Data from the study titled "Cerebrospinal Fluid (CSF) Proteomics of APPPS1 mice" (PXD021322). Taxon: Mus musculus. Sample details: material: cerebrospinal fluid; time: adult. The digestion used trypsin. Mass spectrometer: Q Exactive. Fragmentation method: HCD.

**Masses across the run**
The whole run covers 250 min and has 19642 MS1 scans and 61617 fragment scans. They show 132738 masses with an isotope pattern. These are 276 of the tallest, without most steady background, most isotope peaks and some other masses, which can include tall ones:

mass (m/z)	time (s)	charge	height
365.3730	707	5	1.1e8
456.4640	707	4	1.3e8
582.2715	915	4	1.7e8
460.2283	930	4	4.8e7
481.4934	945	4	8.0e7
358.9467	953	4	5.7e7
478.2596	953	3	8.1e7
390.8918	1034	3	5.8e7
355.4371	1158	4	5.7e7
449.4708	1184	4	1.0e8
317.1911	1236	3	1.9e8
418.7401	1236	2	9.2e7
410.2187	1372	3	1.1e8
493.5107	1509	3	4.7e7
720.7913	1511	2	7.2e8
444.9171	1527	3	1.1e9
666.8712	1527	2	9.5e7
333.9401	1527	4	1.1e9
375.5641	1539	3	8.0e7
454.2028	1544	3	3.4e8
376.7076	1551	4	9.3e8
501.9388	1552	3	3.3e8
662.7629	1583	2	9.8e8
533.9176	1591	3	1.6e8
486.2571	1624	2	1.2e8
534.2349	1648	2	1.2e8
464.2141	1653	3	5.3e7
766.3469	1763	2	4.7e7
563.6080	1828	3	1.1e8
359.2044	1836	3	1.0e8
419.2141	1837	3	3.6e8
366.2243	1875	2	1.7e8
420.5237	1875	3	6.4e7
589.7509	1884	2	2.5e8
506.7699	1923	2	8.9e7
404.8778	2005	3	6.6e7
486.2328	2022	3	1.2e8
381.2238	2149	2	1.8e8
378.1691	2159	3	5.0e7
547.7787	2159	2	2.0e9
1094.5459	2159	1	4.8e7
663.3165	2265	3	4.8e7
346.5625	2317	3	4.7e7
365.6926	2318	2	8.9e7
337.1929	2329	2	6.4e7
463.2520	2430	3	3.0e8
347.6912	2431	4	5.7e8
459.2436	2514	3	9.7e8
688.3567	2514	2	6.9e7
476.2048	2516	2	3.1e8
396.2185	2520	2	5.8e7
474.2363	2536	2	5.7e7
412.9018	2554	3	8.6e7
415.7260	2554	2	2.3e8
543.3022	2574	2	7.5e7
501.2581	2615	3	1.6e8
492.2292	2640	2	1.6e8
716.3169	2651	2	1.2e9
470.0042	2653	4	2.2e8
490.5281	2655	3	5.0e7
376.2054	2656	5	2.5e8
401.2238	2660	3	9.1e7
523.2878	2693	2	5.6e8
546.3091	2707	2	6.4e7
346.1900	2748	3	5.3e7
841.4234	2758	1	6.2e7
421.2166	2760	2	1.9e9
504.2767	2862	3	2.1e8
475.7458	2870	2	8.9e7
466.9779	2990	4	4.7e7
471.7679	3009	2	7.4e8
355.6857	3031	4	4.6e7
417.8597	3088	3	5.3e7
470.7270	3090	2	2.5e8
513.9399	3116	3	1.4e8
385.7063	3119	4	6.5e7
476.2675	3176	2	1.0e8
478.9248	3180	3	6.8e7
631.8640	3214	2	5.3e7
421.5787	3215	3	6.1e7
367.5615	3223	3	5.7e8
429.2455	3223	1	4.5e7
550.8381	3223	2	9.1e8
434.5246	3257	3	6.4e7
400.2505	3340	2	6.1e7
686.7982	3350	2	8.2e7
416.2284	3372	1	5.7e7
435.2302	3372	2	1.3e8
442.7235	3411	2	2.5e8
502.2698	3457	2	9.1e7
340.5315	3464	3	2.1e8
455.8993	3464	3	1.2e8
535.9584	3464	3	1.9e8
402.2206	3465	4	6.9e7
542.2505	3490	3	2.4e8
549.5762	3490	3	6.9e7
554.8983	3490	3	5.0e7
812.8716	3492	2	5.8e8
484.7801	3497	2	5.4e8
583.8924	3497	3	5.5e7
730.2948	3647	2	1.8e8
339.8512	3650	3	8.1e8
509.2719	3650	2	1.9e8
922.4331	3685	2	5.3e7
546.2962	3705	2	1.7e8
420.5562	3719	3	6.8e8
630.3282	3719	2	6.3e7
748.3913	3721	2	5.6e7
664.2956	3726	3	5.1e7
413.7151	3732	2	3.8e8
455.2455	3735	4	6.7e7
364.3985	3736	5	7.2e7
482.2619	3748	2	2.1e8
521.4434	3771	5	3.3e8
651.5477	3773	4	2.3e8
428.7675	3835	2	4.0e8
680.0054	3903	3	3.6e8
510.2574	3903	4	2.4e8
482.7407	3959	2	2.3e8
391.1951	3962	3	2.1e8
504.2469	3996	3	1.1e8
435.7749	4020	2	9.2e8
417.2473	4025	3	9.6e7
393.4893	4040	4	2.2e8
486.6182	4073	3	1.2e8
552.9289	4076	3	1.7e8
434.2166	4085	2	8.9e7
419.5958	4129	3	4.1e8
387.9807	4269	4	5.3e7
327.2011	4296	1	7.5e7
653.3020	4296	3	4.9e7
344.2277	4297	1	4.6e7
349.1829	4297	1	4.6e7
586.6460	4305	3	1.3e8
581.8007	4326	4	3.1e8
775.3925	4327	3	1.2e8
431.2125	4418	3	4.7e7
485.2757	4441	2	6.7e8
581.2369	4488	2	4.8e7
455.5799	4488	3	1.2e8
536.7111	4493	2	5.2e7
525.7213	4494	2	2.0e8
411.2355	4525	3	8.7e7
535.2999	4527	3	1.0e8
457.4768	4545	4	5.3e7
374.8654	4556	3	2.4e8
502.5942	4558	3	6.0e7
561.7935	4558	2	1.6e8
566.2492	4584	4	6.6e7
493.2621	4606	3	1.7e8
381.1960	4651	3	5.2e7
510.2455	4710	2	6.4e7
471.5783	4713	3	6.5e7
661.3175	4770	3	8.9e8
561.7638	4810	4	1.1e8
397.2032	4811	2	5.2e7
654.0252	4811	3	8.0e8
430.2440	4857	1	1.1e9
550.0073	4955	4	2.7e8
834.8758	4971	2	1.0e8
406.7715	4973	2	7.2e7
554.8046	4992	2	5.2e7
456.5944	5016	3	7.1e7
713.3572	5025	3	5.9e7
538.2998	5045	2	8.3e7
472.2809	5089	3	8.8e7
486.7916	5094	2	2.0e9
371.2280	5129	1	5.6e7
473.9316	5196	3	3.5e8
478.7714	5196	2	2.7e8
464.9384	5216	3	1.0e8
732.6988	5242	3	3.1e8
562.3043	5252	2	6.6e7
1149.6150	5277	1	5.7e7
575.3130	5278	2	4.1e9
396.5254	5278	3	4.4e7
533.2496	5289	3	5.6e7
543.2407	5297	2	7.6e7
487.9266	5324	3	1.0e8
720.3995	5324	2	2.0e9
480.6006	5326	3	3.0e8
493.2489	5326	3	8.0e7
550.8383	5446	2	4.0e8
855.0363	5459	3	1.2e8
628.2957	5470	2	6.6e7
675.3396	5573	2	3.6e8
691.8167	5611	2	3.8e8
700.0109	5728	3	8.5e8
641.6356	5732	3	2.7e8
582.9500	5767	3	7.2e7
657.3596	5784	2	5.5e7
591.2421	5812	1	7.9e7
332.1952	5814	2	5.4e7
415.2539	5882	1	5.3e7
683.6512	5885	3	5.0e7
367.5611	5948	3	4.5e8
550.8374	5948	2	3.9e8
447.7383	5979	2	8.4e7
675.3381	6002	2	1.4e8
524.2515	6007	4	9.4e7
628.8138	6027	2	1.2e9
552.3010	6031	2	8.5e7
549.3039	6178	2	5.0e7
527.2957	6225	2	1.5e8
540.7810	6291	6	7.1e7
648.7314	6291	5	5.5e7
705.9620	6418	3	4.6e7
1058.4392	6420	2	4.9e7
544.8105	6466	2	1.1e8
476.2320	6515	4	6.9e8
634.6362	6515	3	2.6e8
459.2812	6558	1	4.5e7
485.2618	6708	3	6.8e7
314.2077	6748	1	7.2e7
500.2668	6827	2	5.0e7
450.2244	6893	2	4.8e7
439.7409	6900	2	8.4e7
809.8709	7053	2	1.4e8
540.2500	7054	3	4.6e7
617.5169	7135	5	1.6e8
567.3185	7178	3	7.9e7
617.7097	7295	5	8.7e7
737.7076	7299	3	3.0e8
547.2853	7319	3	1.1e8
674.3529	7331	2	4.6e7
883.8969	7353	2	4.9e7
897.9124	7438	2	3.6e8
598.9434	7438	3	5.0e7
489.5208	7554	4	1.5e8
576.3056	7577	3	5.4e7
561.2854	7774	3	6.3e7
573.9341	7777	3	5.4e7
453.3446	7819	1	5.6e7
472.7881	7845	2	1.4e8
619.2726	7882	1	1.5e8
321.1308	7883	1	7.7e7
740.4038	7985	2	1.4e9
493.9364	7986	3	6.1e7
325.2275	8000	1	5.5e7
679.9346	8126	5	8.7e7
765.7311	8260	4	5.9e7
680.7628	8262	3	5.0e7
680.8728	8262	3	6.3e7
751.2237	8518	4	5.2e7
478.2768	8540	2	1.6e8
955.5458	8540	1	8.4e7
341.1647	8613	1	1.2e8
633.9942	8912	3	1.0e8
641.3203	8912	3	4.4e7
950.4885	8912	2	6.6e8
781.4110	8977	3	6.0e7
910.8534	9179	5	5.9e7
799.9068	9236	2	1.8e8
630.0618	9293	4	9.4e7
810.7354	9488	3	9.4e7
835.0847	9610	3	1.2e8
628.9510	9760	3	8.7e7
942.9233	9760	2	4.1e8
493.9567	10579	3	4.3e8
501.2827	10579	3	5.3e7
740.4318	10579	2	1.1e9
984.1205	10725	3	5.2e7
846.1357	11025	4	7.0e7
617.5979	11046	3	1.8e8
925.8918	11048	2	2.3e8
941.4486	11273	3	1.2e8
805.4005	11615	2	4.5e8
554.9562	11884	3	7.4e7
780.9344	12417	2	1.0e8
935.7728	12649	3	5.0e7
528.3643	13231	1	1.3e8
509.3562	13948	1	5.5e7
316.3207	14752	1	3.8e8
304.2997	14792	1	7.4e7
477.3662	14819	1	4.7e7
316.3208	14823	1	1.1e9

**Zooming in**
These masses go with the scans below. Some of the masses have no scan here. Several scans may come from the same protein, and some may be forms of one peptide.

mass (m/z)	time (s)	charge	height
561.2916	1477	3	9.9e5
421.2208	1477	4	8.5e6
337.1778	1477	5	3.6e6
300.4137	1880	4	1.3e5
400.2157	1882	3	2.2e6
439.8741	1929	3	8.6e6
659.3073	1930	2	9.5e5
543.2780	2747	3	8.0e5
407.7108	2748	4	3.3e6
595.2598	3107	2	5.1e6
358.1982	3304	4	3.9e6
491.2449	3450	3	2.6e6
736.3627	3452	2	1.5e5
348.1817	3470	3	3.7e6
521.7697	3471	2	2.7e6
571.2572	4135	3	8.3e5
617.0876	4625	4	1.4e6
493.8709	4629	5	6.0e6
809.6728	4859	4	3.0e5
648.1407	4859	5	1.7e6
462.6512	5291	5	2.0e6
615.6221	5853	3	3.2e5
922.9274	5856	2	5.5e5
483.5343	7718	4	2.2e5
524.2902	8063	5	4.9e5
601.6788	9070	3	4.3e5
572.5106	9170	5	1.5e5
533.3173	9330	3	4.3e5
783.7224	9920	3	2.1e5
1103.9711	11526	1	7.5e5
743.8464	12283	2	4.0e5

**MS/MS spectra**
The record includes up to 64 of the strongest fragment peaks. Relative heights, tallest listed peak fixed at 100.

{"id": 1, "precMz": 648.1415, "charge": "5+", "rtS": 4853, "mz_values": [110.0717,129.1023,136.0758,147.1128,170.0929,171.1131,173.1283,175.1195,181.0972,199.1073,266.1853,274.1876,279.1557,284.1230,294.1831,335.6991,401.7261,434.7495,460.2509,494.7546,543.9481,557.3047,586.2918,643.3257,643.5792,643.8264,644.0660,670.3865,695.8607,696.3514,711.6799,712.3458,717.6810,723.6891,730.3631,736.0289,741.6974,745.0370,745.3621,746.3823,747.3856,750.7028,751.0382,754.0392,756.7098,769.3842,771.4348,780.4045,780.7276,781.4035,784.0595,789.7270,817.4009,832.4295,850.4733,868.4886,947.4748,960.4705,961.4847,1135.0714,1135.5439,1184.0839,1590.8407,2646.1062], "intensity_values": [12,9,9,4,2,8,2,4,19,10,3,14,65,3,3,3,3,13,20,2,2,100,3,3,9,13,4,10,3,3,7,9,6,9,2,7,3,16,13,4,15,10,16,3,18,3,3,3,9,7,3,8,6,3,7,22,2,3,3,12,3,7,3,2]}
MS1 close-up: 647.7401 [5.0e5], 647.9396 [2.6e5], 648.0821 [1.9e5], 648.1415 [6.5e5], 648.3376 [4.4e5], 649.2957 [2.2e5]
Likeliest peptide: NMATRPYSIHAHGVKTESSTVVPTLPGEVR picked at isotope +2
How sure: 0.90
Matched peaks:
175.1195 y1
274.1876 y2
460.2509 y4
557.3047 y5
279.1557 y5^2
670.3865 y6
335.6991 y6^2
771.4348 y7
868.4886 y8
434.7495 y8^2
850.4733 y16^2
586.2918 b10^2
832.4295 b15^2
947.4748 b17^2
723.6891 b20^3
756.7098 b21^3
1184.0839 b22^2
789.7270 b22^3
171.1131 internal PT-28
181.0972 internal PT-18
199.1073 internal PT
284.1230 internal PGE
110.0717 immonium H
136.0758 immonium Y

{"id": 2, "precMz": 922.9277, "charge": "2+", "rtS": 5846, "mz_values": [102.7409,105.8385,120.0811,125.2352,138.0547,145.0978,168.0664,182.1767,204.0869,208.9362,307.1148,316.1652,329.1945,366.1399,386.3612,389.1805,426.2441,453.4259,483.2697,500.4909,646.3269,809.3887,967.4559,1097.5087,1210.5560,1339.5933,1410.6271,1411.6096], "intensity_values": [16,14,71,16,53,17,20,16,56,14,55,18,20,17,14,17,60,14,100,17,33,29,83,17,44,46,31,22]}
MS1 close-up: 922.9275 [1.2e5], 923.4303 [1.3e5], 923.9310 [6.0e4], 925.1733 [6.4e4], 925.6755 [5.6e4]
Likeliest peptide: VSFTAENEGTYYGPPGR
How sure: 0.99
Matched peaks:
329.1945 y3
426.2441 y4
483.2697 y5
646.3269 y6
809.3887 y7
967.4559 y9
1210.5560 y11
1339.5933 y12
1410.6271 y13
316.1652 b3-18
120.0811 immonium F

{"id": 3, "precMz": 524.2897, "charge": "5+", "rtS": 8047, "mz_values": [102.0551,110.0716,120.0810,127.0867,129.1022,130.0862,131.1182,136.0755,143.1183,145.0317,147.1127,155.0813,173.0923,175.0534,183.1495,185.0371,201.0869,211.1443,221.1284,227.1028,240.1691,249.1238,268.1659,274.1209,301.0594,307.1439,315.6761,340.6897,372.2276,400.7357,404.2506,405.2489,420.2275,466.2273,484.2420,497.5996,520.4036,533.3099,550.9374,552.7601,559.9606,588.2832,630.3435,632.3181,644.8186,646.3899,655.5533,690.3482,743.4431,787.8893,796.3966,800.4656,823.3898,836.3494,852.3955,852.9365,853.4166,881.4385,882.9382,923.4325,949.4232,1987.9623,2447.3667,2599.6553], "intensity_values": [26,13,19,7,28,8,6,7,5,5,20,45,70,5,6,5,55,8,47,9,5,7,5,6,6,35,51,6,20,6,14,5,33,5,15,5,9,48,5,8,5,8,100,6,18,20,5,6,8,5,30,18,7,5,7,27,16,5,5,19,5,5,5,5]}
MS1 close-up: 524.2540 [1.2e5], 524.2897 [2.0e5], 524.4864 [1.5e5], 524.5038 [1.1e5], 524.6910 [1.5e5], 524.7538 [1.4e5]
Likeliest peptide: IYHSHVDAPKDIASGLIGPLILC[+57.0215]K
How sure: 0.99
Matched peaks:
147.1127 y1
307.1439 y2
420.2275 y3
533.3099 y4
646.3899 y5
743.4431 y6
372.2276 y6^2
800.4656 y7
400.7357 y7^2
852.3955 b7
923.4325 b8
632.3181 b11^2
796.3966 b15^2
852.9365 b16^2
129.1022 y1-18
130.0862 y1-17
787.8893 b15-17^2
268.1659 internal IGP
110.0716 immonium H
136.0755 immonium Y

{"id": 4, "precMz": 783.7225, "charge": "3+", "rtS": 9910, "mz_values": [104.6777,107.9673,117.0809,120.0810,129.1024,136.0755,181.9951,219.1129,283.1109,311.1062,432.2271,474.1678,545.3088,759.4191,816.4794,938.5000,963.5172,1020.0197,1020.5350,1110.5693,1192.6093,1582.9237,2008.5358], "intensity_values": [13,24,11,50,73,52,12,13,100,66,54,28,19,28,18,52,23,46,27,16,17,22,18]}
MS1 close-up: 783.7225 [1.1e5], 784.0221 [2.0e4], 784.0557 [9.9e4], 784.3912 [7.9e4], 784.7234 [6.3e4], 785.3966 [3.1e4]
Likeliest peptide: M[+15.9949]YYSGVDPTKDIFTGLIGPMK
How sure: 0.90
Matched peaks:
432.2271 y4
545.3088 y5
816.4794 y8
963.5172 y9
759.4191 y14^2
938.5000 y18^2
1020.0197 y19^2
311.1062 b2
474.1678 b3
129.1024 y1-18
283.1109 a2
120.0810 immonium F
136.0755 immonium Y

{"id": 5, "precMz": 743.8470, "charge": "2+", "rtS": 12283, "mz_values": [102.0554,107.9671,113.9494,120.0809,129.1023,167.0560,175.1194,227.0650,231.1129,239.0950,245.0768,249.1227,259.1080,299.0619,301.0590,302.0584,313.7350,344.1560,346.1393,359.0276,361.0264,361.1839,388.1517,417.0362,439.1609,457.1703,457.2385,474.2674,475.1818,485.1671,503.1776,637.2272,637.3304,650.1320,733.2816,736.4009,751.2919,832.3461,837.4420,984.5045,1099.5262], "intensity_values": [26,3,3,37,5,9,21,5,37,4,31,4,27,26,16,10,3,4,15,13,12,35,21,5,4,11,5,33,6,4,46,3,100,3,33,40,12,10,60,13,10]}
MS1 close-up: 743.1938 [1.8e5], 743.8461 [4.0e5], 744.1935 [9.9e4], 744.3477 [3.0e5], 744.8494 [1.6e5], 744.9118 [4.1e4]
Likeliest peptide: [-17.0265]-QFEDFTVYLGER
How sure: 0.99
Matched peaks:
175.1194 y1
361.1839 y3
474.2674 y4
637.3304 y5
736.4009 y6
837.4420 y7
984.5045 y8
259.1080 b2
388.1517 b3
503.1776 b4
751.2919 b6
344.1560 y3-17
457.2385 y4-17
485.1671 b4-18
733.2816 b6-18
832.3461 b7-18
231.1129 a2
475.1818 a4
227.0650 internal ED-18
245.0768 internal ED
249.1227 internal FT
102.0554 immonium E
120.0809 immonium F

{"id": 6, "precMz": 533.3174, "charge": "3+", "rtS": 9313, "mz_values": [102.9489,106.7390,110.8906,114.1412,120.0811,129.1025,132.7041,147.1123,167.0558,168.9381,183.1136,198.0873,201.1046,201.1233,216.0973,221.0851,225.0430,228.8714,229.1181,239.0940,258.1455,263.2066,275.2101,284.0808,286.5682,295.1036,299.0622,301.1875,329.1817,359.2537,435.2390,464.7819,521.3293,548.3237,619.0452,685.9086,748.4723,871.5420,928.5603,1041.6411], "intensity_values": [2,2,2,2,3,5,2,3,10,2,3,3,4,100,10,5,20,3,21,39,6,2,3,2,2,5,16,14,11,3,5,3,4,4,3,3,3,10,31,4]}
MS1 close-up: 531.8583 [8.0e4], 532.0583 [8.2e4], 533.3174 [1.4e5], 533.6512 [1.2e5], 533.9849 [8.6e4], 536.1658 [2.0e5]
Likeliest peptide: DIASGLIGPLILC[+57.0215]KK
How sure: 0.99
Matched peaks:
147.1123 y1
275.2101 y2
435.2390 y3
548.3237 y4
871.5420 y7
928.5603 y8
464.7819 y8^2
1041.6411 y9
521.3293 y9^2
229.1181 b2
129.1025 y1-18
201.1233 a2
198.0873 internal ASG-18
216.0973 internal ASG
258.1455 internal SGL
329.1817 internal IASG

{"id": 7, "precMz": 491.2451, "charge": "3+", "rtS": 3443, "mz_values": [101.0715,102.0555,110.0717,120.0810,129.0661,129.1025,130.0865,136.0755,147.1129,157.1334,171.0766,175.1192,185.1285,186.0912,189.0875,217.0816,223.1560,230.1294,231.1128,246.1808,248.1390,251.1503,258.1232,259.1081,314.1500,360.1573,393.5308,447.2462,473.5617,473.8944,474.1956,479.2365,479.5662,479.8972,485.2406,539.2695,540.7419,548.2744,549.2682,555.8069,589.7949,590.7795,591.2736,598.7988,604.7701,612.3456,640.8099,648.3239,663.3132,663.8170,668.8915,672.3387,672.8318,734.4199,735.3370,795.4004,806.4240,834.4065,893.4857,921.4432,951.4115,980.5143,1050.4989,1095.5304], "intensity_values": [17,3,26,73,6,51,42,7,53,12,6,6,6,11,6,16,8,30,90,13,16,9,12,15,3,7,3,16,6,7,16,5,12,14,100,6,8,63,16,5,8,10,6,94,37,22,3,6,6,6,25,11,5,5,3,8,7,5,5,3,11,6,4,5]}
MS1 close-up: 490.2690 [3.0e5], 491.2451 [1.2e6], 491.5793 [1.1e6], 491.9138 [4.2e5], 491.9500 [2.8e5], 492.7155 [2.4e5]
Likeliest peptide: QFTDSSFREQVK
How sure: 0.99
Matched peaks:
147.1129 y1
246.1808 y2
893.4857 y7
447.2462 y7^2
980.5143 y8
1095.5304 y9
548.2744 y9^2
598.7988 y10^2
672.3387 y11^2
663.3132 b11^2
129.1025 y1-18
130.0865 y1-17
539.2695 y9-18^2
589.7949 y10-18^2
663.8170 y11-17^2
258.1232 b2-18
259.1081 b2-17
360.1573 b3-17
474.1956 b4-18
540.7419 b9-18^2
604.7701 b10-18^2
101.0715 a1
248.1390 a2
485.2406 precursor-18^3
189.0875 internal TD-28
217.0816 internal TD
102.0555 immonium E
120.0810 immonium F

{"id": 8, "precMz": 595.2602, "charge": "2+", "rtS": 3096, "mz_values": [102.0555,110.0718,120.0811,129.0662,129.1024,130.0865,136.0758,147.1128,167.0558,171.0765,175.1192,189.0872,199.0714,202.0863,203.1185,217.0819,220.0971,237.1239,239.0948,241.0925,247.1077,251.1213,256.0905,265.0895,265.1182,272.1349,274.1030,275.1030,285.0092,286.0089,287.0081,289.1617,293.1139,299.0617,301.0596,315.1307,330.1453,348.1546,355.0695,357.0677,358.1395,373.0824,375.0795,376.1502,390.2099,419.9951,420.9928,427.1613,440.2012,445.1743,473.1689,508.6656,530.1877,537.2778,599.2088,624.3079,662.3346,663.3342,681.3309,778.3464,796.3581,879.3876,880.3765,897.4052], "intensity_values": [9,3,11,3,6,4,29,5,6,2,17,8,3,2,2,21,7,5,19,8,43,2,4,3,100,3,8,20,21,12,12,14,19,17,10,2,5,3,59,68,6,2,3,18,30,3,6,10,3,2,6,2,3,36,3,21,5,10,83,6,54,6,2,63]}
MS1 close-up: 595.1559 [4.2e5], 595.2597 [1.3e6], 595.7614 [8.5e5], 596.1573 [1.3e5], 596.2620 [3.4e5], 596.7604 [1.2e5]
Likeliest peptide: EYTDGSFTNR
How sure: 0.99
Matched peaks:
175.1192 y1
289.1617 y2
390.2099 y3
537.2778 y4
624.3079 y5
681.3309 y6
796.3581 y7
897.4052 y8
293.1139 b2
272.1349 y2-17
778.3464 y7-18
879.3876 y8-18
880.3765 y8-17
440.2012 y8-18^2
275.1030 b2-18
376.1502 b3-18
102.0555 a1
265.1182 a2
189.0872 internal TD-28
199.0714 internal TD-18
217.0819 internal TD
256.0905 internal TDG-18
274.1030 internal TDG
120.0811 immonium F
136.0758 immonium Y

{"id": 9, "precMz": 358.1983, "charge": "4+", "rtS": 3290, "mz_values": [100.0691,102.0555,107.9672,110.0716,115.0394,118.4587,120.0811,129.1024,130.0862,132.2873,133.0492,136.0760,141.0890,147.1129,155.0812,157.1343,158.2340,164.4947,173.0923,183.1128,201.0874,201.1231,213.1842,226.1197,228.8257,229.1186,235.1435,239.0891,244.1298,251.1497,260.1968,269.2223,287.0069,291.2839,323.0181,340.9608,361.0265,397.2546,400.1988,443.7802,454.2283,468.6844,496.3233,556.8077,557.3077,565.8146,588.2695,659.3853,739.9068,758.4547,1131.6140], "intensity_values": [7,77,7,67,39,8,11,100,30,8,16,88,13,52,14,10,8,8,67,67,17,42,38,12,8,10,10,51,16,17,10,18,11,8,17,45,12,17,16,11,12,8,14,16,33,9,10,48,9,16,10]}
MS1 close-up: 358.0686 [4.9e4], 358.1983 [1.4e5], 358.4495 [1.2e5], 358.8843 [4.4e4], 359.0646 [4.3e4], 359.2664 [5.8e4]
Likeliest peptide: AEVEDKVYVHLK
How sure: 0.99
Matched peaks:
147.1129 y1
260.1968 y2
397.2546 y3
496.3233 y4
659.3853 y5
758.4547 y6
443.7802 y7^2
565.8146 y9^2
201.0874 b2
129.1024 y1-18
130.0862 y1-17
556.8077 y9-18^2
557.3077 y9-17^2
173.0923 a2
400.1988 internal YVH
102.0555 immonium E
110.0716 immonium H
136.0760 immonium Y

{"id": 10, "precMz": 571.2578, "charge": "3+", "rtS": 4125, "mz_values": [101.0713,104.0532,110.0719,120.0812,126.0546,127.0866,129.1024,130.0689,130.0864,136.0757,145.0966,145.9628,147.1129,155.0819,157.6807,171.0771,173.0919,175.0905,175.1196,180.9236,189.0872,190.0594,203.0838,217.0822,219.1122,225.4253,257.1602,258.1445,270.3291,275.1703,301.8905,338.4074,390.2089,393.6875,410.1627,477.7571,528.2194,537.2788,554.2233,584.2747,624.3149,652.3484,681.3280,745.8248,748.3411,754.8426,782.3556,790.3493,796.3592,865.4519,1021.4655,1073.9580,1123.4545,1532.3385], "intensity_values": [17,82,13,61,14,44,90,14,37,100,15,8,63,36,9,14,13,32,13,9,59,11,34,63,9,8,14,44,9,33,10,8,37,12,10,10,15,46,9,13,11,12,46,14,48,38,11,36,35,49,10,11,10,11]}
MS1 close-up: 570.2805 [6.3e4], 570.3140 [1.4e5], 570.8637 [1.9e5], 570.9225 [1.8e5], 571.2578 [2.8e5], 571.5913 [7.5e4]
Likeliest peptide: MAYREYTDGSFTNR picked at isotope +1
How sure: 0.99
Matched peaks:
175.1196 y1
390.2089 y3
537.2788 y4
624.3149 y5
681.3280 y6
796.3592 y7
754.8426 y12^2
790.3493 y13^2
203.0838 b2
745.8248 y12-18^2
175.0905 a2
104.0532 immonium M
120.0812 immonium F
136.0757 immonium Y

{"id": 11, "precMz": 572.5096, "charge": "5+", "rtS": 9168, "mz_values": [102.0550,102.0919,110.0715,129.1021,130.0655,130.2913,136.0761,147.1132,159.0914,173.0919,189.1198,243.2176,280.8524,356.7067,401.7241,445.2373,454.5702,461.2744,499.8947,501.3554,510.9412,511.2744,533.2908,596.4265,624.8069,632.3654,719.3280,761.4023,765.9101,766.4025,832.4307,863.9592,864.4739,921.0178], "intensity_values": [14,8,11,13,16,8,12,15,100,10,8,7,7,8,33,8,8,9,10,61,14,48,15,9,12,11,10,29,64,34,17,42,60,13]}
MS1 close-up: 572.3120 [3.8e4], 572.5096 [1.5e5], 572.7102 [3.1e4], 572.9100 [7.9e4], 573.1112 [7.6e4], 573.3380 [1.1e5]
Likeliest peptide: KQ[+0.9840]RGPDEEHLGILGPVIWAEVGDTIK
How sure: 0.40
Not ruled out: KQRGPDEEHLGILGPVIWAEVGDTIK picked at isotope +1, probability 0.35
Matched peaks, assuming the first:
147.1132 y1
533.2908 y5
632.3654 y6
761.4023 y7
832.4307 y8
624.8069 b11^2
454.5702 b12^3
766.4025 b14^2
511.2744 b14^3
864.4739 b16^2
921.0178 b17^2
129.1021 y1-18
102.0550 immonium E
110.0715 immonium H
159.0914 immonium W

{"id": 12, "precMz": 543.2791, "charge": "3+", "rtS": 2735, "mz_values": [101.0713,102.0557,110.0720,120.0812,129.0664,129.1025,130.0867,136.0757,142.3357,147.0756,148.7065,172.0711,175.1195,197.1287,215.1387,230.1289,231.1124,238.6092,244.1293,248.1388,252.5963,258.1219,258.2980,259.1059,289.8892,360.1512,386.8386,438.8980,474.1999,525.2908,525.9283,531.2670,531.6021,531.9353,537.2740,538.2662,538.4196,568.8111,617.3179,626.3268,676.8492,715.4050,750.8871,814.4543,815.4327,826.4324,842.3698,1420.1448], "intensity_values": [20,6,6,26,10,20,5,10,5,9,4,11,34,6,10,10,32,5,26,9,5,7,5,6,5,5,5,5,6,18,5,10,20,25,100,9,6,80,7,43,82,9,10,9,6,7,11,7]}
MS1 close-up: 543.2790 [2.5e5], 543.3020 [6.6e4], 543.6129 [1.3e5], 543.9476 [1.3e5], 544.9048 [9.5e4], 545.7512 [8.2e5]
Against scan 7, the neutral mass is about 156.10 Da heavier. Moved by the same mass, divided by the ion's charge: that scan's y7^2 to 525.2908 (y8^2 here), y9^2 to 626.3268 (y10^2 here), y10^2 to 676.8492 (y11^2 here).
Likeliest peptide: QFTDSSFREQVKR
How sure: 0.90
Matched peaks:
175.1195 y1
525.2908 y8^2
568.8111 y9^2
626.3268 y10^2
676.8492 y11^2
617.3179 y10-18^2
258.1219 b2-18
259.1059 b2-17
360.1512 b3-17
474.1999 b4-18
101.0713 a1
248.1388 a2
537.2740 precursor-18^3
102.0557 immonium E
120.0812 immonium F

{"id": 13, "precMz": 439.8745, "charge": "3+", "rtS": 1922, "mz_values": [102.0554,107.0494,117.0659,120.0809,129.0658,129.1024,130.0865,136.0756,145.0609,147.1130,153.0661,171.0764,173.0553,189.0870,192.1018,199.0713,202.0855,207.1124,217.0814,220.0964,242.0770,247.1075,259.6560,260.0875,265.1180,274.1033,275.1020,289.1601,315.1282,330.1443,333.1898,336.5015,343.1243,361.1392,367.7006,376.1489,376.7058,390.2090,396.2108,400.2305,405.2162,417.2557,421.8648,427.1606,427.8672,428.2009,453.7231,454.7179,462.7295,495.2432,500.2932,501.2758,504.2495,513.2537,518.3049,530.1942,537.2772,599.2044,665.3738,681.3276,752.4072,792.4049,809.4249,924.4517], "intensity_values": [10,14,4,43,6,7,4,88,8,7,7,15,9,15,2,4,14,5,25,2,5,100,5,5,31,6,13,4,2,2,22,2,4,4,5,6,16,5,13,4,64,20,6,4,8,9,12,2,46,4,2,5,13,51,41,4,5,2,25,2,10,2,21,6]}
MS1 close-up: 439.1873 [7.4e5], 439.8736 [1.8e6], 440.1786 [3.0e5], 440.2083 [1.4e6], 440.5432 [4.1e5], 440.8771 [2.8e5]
Against scan 8, this peptide measures about 128.10 Da heavier. Shifted by that mass: that scan's y2 to 417.2557 (y3 here), y3 to 518.3049 (y4 here), y4 to 665.3738 (y5 here), y5 to 752.4072 (y6 here), y6 to 809.4249 (y7 here).
Likeliest peptide: EYTDGSFTNRK
How sure: 0.99
Matched peaks:
147.1130 y1
417.2557 y3
518.3049 y4
259.6560 y4^2
665.3738 y5
333.1898 y5^2
752.4072 y6
376.7058 y6^2
809.4249 y7
405.2162 y7^2
924.4517 y8
462.7295 y8^2
513.2537 y9^2
129.1024 y1-18
130.0865 y1-17
400.2305 y3-17
500.2932 y4-18
501.2758 y4-17
367.7006 y6-18^2
792.4049 y7-17
396.2108 y7-18^2
453.7231 y8-18^2
504.2495 y9-18^2
275.1020 b2-18
376.1489 b3-18
102.0554 a1
265.1180 a2
117.0659 internal GS-28
145.0609 internal GS
173.0553 internal DG
189.0870 internal TD-28
199.0713 internal TD-18
217.0814 internal TD
242.0770 internal DGS-18
260.0875 internal DGS
274.1033 internal TDG
120.0809 immonium F
136.0756 immonium Y

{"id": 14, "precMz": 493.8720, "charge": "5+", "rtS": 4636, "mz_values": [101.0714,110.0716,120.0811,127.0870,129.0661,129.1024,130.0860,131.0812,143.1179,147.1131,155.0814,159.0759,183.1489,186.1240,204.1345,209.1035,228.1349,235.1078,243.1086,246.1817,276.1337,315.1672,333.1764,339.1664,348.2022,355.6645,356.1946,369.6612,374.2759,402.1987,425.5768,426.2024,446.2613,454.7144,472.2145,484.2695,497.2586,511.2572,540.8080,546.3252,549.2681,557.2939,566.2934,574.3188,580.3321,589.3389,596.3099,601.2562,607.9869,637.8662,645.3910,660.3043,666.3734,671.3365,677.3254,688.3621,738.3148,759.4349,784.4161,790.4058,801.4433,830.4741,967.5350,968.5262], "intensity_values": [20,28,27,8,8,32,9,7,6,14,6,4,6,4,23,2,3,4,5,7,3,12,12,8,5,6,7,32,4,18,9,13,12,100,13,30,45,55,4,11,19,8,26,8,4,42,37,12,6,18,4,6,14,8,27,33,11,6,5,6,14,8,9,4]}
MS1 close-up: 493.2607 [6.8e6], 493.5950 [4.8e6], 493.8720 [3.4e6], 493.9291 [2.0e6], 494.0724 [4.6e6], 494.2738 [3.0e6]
Likeliest peptide: RAEDEHLGILGPPIHANVGDKVK
How sure: 0.99
Matched peaks:
147.1131 y1
246.1817 y2
374.2759 y3
546.3252 y5
645.3910 y6
759.4349 y7
830.4741 y8
967.5350 y9
484.2695 y9^2
540.8080 y10^2
589.3389 y11^2
637.8662 y12^2
425.5768 y12^3
666.3734 y13^2
472.2145 b4
601.2562 b5
738.3148 b6
369.6612 b6^2
426.2024 b7^2
454.7144 b8^2
511.2572 b9^2
596.3099 b11^2
129.1024 y1-18
130.0860 y1-17
580.3321 y11-18^2
127.0870 internal GP-28
155.0814 internal GP
209.1035 internal HA
348.2022 internal PIH
110.0716 immonium H
Further peaks fit a co-eluting peptide: KGTDFQLNQLEGK (3+), giving b2 186.1240, y2 204.1345, y3 333.1764, b4 402.1987, y4 446.2613, b5 549.2681, y5 574.3188, b6 677.3254, y6 688.3621, b7 790.4058, y7 801.4433

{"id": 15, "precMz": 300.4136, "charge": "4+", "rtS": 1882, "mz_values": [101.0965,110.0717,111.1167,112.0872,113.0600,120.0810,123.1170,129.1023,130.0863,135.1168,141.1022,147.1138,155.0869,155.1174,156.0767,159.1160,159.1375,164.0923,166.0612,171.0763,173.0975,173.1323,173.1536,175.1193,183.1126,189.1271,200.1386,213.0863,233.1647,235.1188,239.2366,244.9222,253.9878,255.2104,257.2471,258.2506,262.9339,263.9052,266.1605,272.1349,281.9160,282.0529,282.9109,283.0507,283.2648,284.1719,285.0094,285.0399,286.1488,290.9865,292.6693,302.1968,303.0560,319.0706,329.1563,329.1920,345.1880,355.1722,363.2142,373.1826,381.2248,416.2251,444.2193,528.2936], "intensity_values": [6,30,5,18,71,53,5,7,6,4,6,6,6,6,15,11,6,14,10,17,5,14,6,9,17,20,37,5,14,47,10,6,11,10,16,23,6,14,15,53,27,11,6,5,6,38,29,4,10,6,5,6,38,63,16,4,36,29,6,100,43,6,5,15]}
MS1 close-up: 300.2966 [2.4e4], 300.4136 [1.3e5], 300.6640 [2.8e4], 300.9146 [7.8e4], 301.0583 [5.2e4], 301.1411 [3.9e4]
Likeliest peptide: RDTANLFPHK
How sure: 0.99
Matched peaks:
147.1138 y1
284.1719 y2
381.2248 y3
528.2936 y4
272.1349 b2
373.1826 b3
444.2193 b4
129.1023 y1-18
130.0863 y1-17
266.1605 y2-18
363.2142 y3-18
355.1722 b3-18
345.1880 a3
416.2251 a4
110.0717 immonium H
112.0872 immonium R-17
120.0810 immonium F

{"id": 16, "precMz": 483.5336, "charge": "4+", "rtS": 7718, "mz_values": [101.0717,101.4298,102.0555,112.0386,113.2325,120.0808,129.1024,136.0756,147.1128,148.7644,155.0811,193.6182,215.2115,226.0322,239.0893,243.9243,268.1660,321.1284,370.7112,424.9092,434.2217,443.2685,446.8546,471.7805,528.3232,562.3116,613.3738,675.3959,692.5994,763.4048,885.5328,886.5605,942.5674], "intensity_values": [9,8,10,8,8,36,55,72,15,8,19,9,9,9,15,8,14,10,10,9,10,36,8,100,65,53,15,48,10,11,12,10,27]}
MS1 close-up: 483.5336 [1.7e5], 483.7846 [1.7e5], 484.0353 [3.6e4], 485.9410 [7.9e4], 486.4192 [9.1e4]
Likeliest peptide: VKDLYSGLIGPLIVC[+57.0215]RK
How sure: 0.99
Matched peaks:
147.1128 y1
562.3116 y4
675.3959 y5
885.5328 y7
443.2685 y7^2
471.7805 y8^2
528.3232 y9^2
613.3738 y11^2
763.4048 b7
129.1024 y1-18
155.0811 internal GP
268.1660 internal IGP
136.0756 immonium Y

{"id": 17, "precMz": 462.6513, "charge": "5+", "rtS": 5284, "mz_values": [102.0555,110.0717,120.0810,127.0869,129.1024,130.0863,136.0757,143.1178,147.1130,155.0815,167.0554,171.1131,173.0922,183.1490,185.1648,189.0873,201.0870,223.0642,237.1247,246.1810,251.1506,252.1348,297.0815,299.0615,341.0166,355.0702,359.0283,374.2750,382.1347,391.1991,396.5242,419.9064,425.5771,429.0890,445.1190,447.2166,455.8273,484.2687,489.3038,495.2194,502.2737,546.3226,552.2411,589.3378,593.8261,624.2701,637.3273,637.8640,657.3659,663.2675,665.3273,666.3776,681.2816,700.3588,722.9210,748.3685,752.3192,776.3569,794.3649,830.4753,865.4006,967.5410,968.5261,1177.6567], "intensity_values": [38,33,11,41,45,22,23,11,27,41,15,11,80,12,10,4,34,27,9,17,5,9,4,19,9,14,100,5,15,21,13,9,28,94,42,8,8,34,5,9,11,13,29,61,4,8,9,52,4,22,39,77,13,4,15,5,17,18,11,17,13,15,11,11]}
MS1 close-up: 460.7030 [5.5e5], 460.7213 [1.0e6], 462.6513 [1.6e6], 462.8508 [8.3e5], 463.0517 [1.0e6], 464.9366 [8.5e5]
Compared with scan 14, this peptide measures about 156.10 Da lighter. The peaks in common include that scan's y5, y8, y9, y9^2, y11^2, y12^2, y12^3 and y13^2.
Likeliest peptide: AEDEHLGILGPPIHANVGDKVK
How sure: 0.99
Matched peaks:
147.1130 y1
246.1810 y2
374.2750 y3
489.3038 y4
546.3226 y5
830.4753 y8
967.5410 y9
484.2687 y9^2
1177.6567 y11
589.3378 y11^2
637.8640 y12^2
425.5771 y12^3
666.3776 y13^2
722.9210 y14^2
201.0870 b2
752.3192 b7
865.4006 b8
129.1024 y1-18
130.0863 y1-17
657.3659 y13-18^2
173.0922 a2
127.0869 internal GP-28
143.1178 internal LG-28
155.0815 internal GP
171.1131 internal LG
251.1506 internal HL
252.1348 internal GPP
382.1347 internal DEH
495.2194 internal DEHL
102.0555 immonium E
110.0717 immonium H

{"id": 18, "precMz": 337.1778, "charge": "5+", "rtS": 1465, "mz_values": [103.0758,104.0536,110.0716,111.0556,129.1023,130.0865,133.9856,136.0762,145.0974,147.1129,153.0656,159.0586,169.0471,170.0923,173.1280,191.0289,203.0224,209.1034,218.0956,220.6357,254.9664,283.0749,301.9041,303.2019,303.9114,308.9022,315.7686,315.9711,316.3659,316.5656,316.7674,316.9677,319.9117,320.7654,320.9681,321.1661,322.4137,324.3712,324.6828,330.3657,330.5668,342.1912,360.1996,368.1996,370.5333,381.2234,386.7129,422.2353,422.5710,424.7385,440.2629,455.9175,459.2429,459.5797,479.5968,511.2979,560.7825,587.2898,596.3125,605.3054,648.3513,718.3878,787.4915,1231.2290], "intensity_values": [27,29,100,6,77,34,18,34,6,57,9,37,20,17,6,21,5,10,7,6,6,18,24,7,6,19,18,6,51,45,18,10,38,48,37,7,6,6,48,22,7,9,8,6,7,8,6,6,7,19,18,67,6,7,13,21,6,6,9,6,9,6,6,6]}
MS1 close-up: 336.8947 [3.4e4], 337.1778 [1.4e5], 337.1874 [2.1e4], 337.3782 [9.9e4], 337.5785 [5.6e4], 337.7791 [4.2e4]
Likeliest peptide: NMATRPYSIHAHGVK
How sure: 0.99
Matched peaks:
147.1129 y1
303.2019 y3
440.2629 y4
220.6357 y4^2
511.2979 y5
648.3513 y6
324.6828 y6^2
381.2234 y7^2
424.7385 y8^2
422.2353 y11^3
455.9175 y12^3
479.5968 y13^3
129.1023 y1-18
130.0865 y1-17
218.0956 a2
459.2429 internal IHAH
104.0536 immonium M
110.0716 immonium H
136.0762 immonium Y
422.5710 y11^3 isotope

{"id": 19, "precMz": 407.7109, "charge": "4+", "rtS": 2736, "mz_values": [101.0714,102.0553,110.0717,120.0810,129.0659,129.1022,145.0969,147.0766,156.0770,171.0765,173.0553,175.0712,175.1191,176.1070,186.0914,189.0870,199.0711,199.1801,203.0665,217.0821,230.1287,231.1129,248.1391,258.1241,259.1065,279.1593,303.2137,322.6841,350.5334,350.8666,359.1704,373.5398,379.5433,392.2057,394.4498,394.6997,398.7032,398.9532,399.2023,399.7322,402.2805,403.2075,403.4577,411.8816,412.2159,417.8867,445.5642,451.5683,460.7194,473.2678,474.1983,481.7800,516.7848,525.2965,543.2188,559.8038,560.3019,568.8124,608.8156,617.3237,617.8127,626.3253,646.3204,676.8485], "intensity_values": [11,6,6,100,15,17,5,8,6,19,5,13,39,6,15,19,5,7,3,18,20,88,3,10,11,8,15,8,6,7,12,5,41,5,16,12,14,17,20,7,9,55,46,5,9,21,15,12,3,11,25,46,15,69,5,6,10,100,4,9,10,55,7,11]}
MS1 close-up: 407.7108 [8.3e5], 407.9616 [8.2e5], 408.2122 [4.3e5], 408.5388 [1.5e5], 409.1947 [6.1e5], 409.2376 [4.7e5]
Same neutral mass as scan 12, at another charge and at about the same time. Recurring here: scan 12's y1, y8^2, y9^2, y10^2 and y11^2.
Likeliest peptide: QFTDSSFREQVKR
How sure: 0.99
Matched peaks:
175.1191 y1
303.2137 y2
402.2805 y3
481.7800 y7^2
525.2965 y8^2
350.5334 y8^3
568.8124 y9^2
379.5433 y9^3
626.3253 y10^2
417.8867 y10^3
676.8485 y11^2
451.5683 y11^3
399.7322 y6-17^2
473.2678 y7-17^2
516.7848 y8-17^2
559.8038 y9-18^2
560.3019 y9-17^2
617.3237 y10-18^2
617.8127 y10-17^2
258.1241 b2-18
259.1065 b2-17
359.1704 b3-18
474.1983 b4-18
101.0714 a1
248.1391 a2
403.2075 precursor-18^4
403.4577 precursor-17^4
147.0766 internal SS-28
175.0712 internal SS
189.0870 internal TD-28
199.0711 internal TD-18
203.0665 internal DS
217.0821 internal TD
102.0553 immonium E
120.0810 immonium F
350.8666 y8^3 isotope

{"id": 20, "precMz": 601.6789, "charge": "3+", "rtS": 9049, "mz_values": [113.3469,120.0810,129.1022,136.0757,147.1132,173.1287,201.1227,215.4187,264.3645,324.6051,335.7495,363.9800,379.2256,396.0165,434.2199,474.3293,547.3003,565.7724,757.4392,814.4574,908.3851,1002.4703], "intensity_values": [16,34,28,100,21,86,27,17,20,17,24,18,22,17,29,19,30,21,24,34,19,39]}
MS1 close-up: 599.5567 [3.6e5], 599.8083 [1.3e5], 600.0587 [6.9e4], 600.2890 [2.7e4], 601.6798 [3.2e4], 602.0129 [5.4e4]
Relative to scan 16, the neutral mass is about 128.09 Da lighter. Shifted by that mass, divided by the ion's charge: scan 16's y4 to 434.2199 (y3 here), y5 to 547.3003 (y4 here), y7 to 757.4392 (y6 here), y7^2 to 379.2256 (y6^2 here).
Likeliest peptide: VKDLYSGLIGPLIVC[+57.0215]R
How sure: 0.90
Matched peaks:
434.2199 y3
547.3003 y4
757.4392 y6
379.2256 y6^2
814.4574 y7
136.0757 immonium Y

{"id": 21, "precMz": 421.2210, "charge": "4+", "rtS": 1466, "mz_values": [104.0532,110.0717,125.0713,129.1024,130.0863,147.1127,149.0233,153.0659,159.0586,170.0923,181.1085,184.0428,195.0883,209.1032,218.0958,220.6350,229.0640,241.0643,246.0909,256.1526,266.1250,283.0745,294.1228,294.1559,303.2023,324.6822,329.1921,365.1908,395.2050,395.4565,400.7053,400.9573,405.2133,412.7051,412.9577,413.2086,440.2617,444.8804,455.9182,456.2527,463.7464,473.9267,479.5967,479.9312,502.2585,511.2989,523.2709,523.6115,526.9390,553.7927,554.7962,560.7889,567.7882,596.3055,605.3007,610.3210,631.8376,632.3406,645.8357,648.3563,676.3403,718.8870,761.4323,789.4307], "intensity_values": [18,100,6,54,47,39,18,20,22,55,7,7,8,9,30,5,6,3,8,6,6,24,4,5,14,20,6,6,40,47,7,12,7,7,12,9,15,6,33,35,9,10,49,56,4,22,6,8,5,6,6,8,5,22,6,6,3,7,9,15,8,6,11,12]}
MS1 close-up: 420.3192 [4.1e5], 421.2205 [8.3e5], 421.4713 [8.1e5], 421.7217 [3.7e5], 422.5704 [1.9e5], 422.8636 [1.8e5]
The same neutral mass as scan 18, in a different charge state and at about the same time. Recurring here: scan 18's y3, y4, y4^2, y5, y6, y6^2, y12^3 and y13^3.
Likeliest peptide: NMATRPYSIHAHGVK
How sure: 0.99
Matched peaks:
147.1127 y1
303.2023 y3
440.2617 y4
220.6350 y4^2
511.2989 y5
256.1526 y5^2
648.3563 y6
324.6822 y6^2
554.7962 y10^2
455.9182 y12^3
718.8870 y13^2
479.5967 y13^3
523.2709 y14^3
246.0909 b2
129.1024 y1-18
130.0863 y1-17
229.0640 b2-17
218.0958 a2
181.1085 internal HA-28
195.0883 internal HG
209.1032 internal HA
266.1250 internal AHG
294.1559 internal HGV
329.1921 internal ATR
365.1908 internal AHGV
104.0532 immonium M
110.0717 immonium H
456.2527 y12^3 isotope
479.9312 y13^3 isotope

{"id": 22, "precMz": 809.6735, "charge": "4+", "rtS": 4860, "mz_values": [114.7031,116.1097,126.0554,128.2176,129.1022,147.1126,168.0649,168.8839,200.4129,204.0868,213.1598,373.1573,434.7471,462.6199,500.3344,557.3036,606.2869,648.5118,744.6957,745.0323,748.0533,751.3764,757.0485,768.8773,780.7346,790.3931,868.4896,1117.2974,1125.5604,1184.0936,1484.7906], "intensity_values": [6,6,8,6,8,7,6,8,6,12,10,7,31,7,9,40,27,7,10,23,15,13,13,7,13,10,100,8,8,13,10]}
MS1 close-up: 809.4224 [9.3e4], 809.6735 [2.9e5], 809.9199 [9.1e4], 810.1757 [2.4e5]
Likeliest peptide: NMATRPYSIHAHGVKTESSTVVPTLPGEVR picked at isotope +1
How sure: 0.60
Matched peaks:
557.3036 y5
868.4896 y8
434.7471 y8^2
1184.0936 b22^2
1125.5604 b21-18^2

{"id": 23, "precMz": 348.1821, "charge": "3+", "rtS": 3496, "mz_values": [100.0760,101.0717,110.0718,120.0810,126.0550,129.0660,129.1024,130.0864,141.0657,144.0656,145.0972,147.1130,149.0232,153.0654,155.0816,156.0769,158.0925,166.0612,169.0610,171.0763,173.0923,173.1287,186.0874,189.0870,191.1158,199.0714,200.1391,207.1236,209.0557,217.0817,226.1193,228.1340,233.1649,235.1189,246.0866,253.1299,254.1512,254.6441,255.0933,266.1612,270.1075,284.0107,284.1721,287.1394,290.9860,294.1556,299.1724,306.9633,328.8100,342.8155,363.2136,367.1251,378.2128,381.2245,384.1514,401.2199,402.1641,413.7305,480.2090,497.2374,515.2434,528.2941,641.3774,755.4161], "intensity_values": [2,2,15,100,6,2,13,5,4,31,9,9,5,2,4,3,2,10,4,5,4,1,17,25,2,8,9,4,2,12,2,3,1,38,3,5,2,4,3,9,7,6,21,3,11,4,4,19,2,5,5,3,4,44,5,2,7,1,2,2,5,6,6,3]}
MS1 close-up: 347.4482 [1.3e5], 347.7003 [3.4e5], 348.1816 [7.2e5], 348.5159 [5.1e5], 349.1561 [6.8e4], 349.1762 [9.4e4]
Relative to scan 15, this peptide measures about 156.10 Da lighter. Shared peaks include scan 15's y1, y2, y3 and y4. Moved by the same mass: scan 15's b3 to 217.0817 (b2 here).
Likeliest peptide: DTANLFPHK
How sure: 0.99
Matched peaks:
147.1130 y1
284.1721 y2
381.2245 y3
191.1158 y3^2
528.2941 y4
641.3774 y5
755.4161 y6
378.2128 y6^2
413.7305 y7^2
217.0817 b2
402.1641 b4
515.2434 b5
129.1024 y1-18
130.0864 y1-17
266.1612 y2-18
363.2136 y3-18
199.0714 b2-18
270.1075 b3-18
384.1514 b4-18
497.2374 b5-18
189.0870 a2
145.0972 internal TA-28
155.0816 internal TA-18
158.0925 internal AN-28
173.0923 internal TA
186.0874 internal AN
200.1391 internal NL-28
207.1236 internal PH-28
228.1340 internal NL
235.1189 internal PH
299.1724 internal ANL
110.0718 immonium H
120.0810 immonium F

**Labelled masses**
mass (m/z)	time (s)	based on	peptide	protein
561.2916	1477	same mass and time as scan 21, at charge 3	NMATRPYSIHAHGVK	Cp
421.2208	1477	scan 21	NMATRPYSIHAHGVK	Cp
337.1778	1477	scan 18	NMATRPYSIHAHGVK	Cp
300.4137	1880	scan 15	RDTANLFPHK	Cp
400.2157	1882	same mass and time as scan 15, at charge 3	RDTANLFPHK	Cp
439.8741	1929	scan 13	EYTDGSFTNRK	Cp
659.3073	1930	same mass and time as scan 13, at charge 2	EYTDGSFTNRK	Cp
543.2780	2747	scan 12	QFTDSSFREQVKR	Cp
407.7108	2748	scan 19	QFTDSSFREQVKR	Cp
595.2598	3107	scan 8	EYTDGSFTNR	Cp
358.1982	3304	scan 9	AEVEDKVYVHLK	Cp
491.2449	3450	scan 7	QFTDSSFREQVK	Cp
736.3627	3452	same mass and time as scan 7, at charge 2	QFTDSSFREQVK	Cp
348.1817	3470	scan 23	DTANLFPHK	Cp
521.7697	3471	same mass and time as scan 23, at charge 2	DTANLFPHK	Cp
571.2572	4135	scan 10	MAYREYTDGSFTNR picked at isotope +1	Cp
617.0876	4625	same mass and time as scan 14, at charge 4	RAEDEHLGILGPPIHANVGDKVK	Cp
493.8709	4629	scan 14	RAEDEHLGILGPPIHANVGDKVK	Cp
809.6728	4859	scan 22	NMATRPYSIHAHGVKTESSTVVPTLPGEVR picked at isotope +1 (uncertain)	Cp, if the peptide is right
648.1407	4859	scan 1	NMATRPYSIHAHGVKTESSTVVPTLPGEVR picked at isotope +2	Cp
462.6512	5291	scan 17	AEDEHLGILGPPIHANVGDKVK	Cp
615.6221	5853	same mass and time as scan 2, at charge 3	VSFTAENEGTYYGPPGR	Cp
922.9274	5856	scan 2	VSFTAENEGTYYGPPGR	Cp
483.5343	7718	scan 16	VKDLYSGLIGPLIVC[+57.0215]RK	Cp
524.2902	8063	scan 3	IYHSHVDAPKDIASGLIGPLILC[+57.0215]K	Cp
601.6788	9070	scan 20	VKDLYSGLIGPLIVC[+57.0215]R	Cp
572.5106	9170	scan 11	KQ[+0.9840]RGPDEEHLGILGPVIWAEVGDTIK (only a guess)	Cp, if the peptide is right
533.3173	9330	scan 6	DIASGLIGPLILC[+57.0215]KK	Cp
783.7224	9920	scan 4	M[+15.9949]YYSGVDPTKDIFTGLIGPMK	Cp
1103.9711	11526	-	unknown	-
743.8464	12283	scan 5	[-17.0265]-QFEDFTVYLGER	Cp

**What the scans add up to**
- Scans 1, 2, 3, 4, 5, 6, 7, 8, 9, 10, 12, 13, 14, 15, 16, 17, 18, 19, 20, 21 and 23: 19 peptides of Ceruloplasmin (Cp, Q61147). These scans cover residues 99-110, 177-201, 422-436, 479-495, 533-553, 667-676, 716-727, 781-816, 821-850 and 881-897 of its 1061 residues. Scans 11 and 22 may belong here too.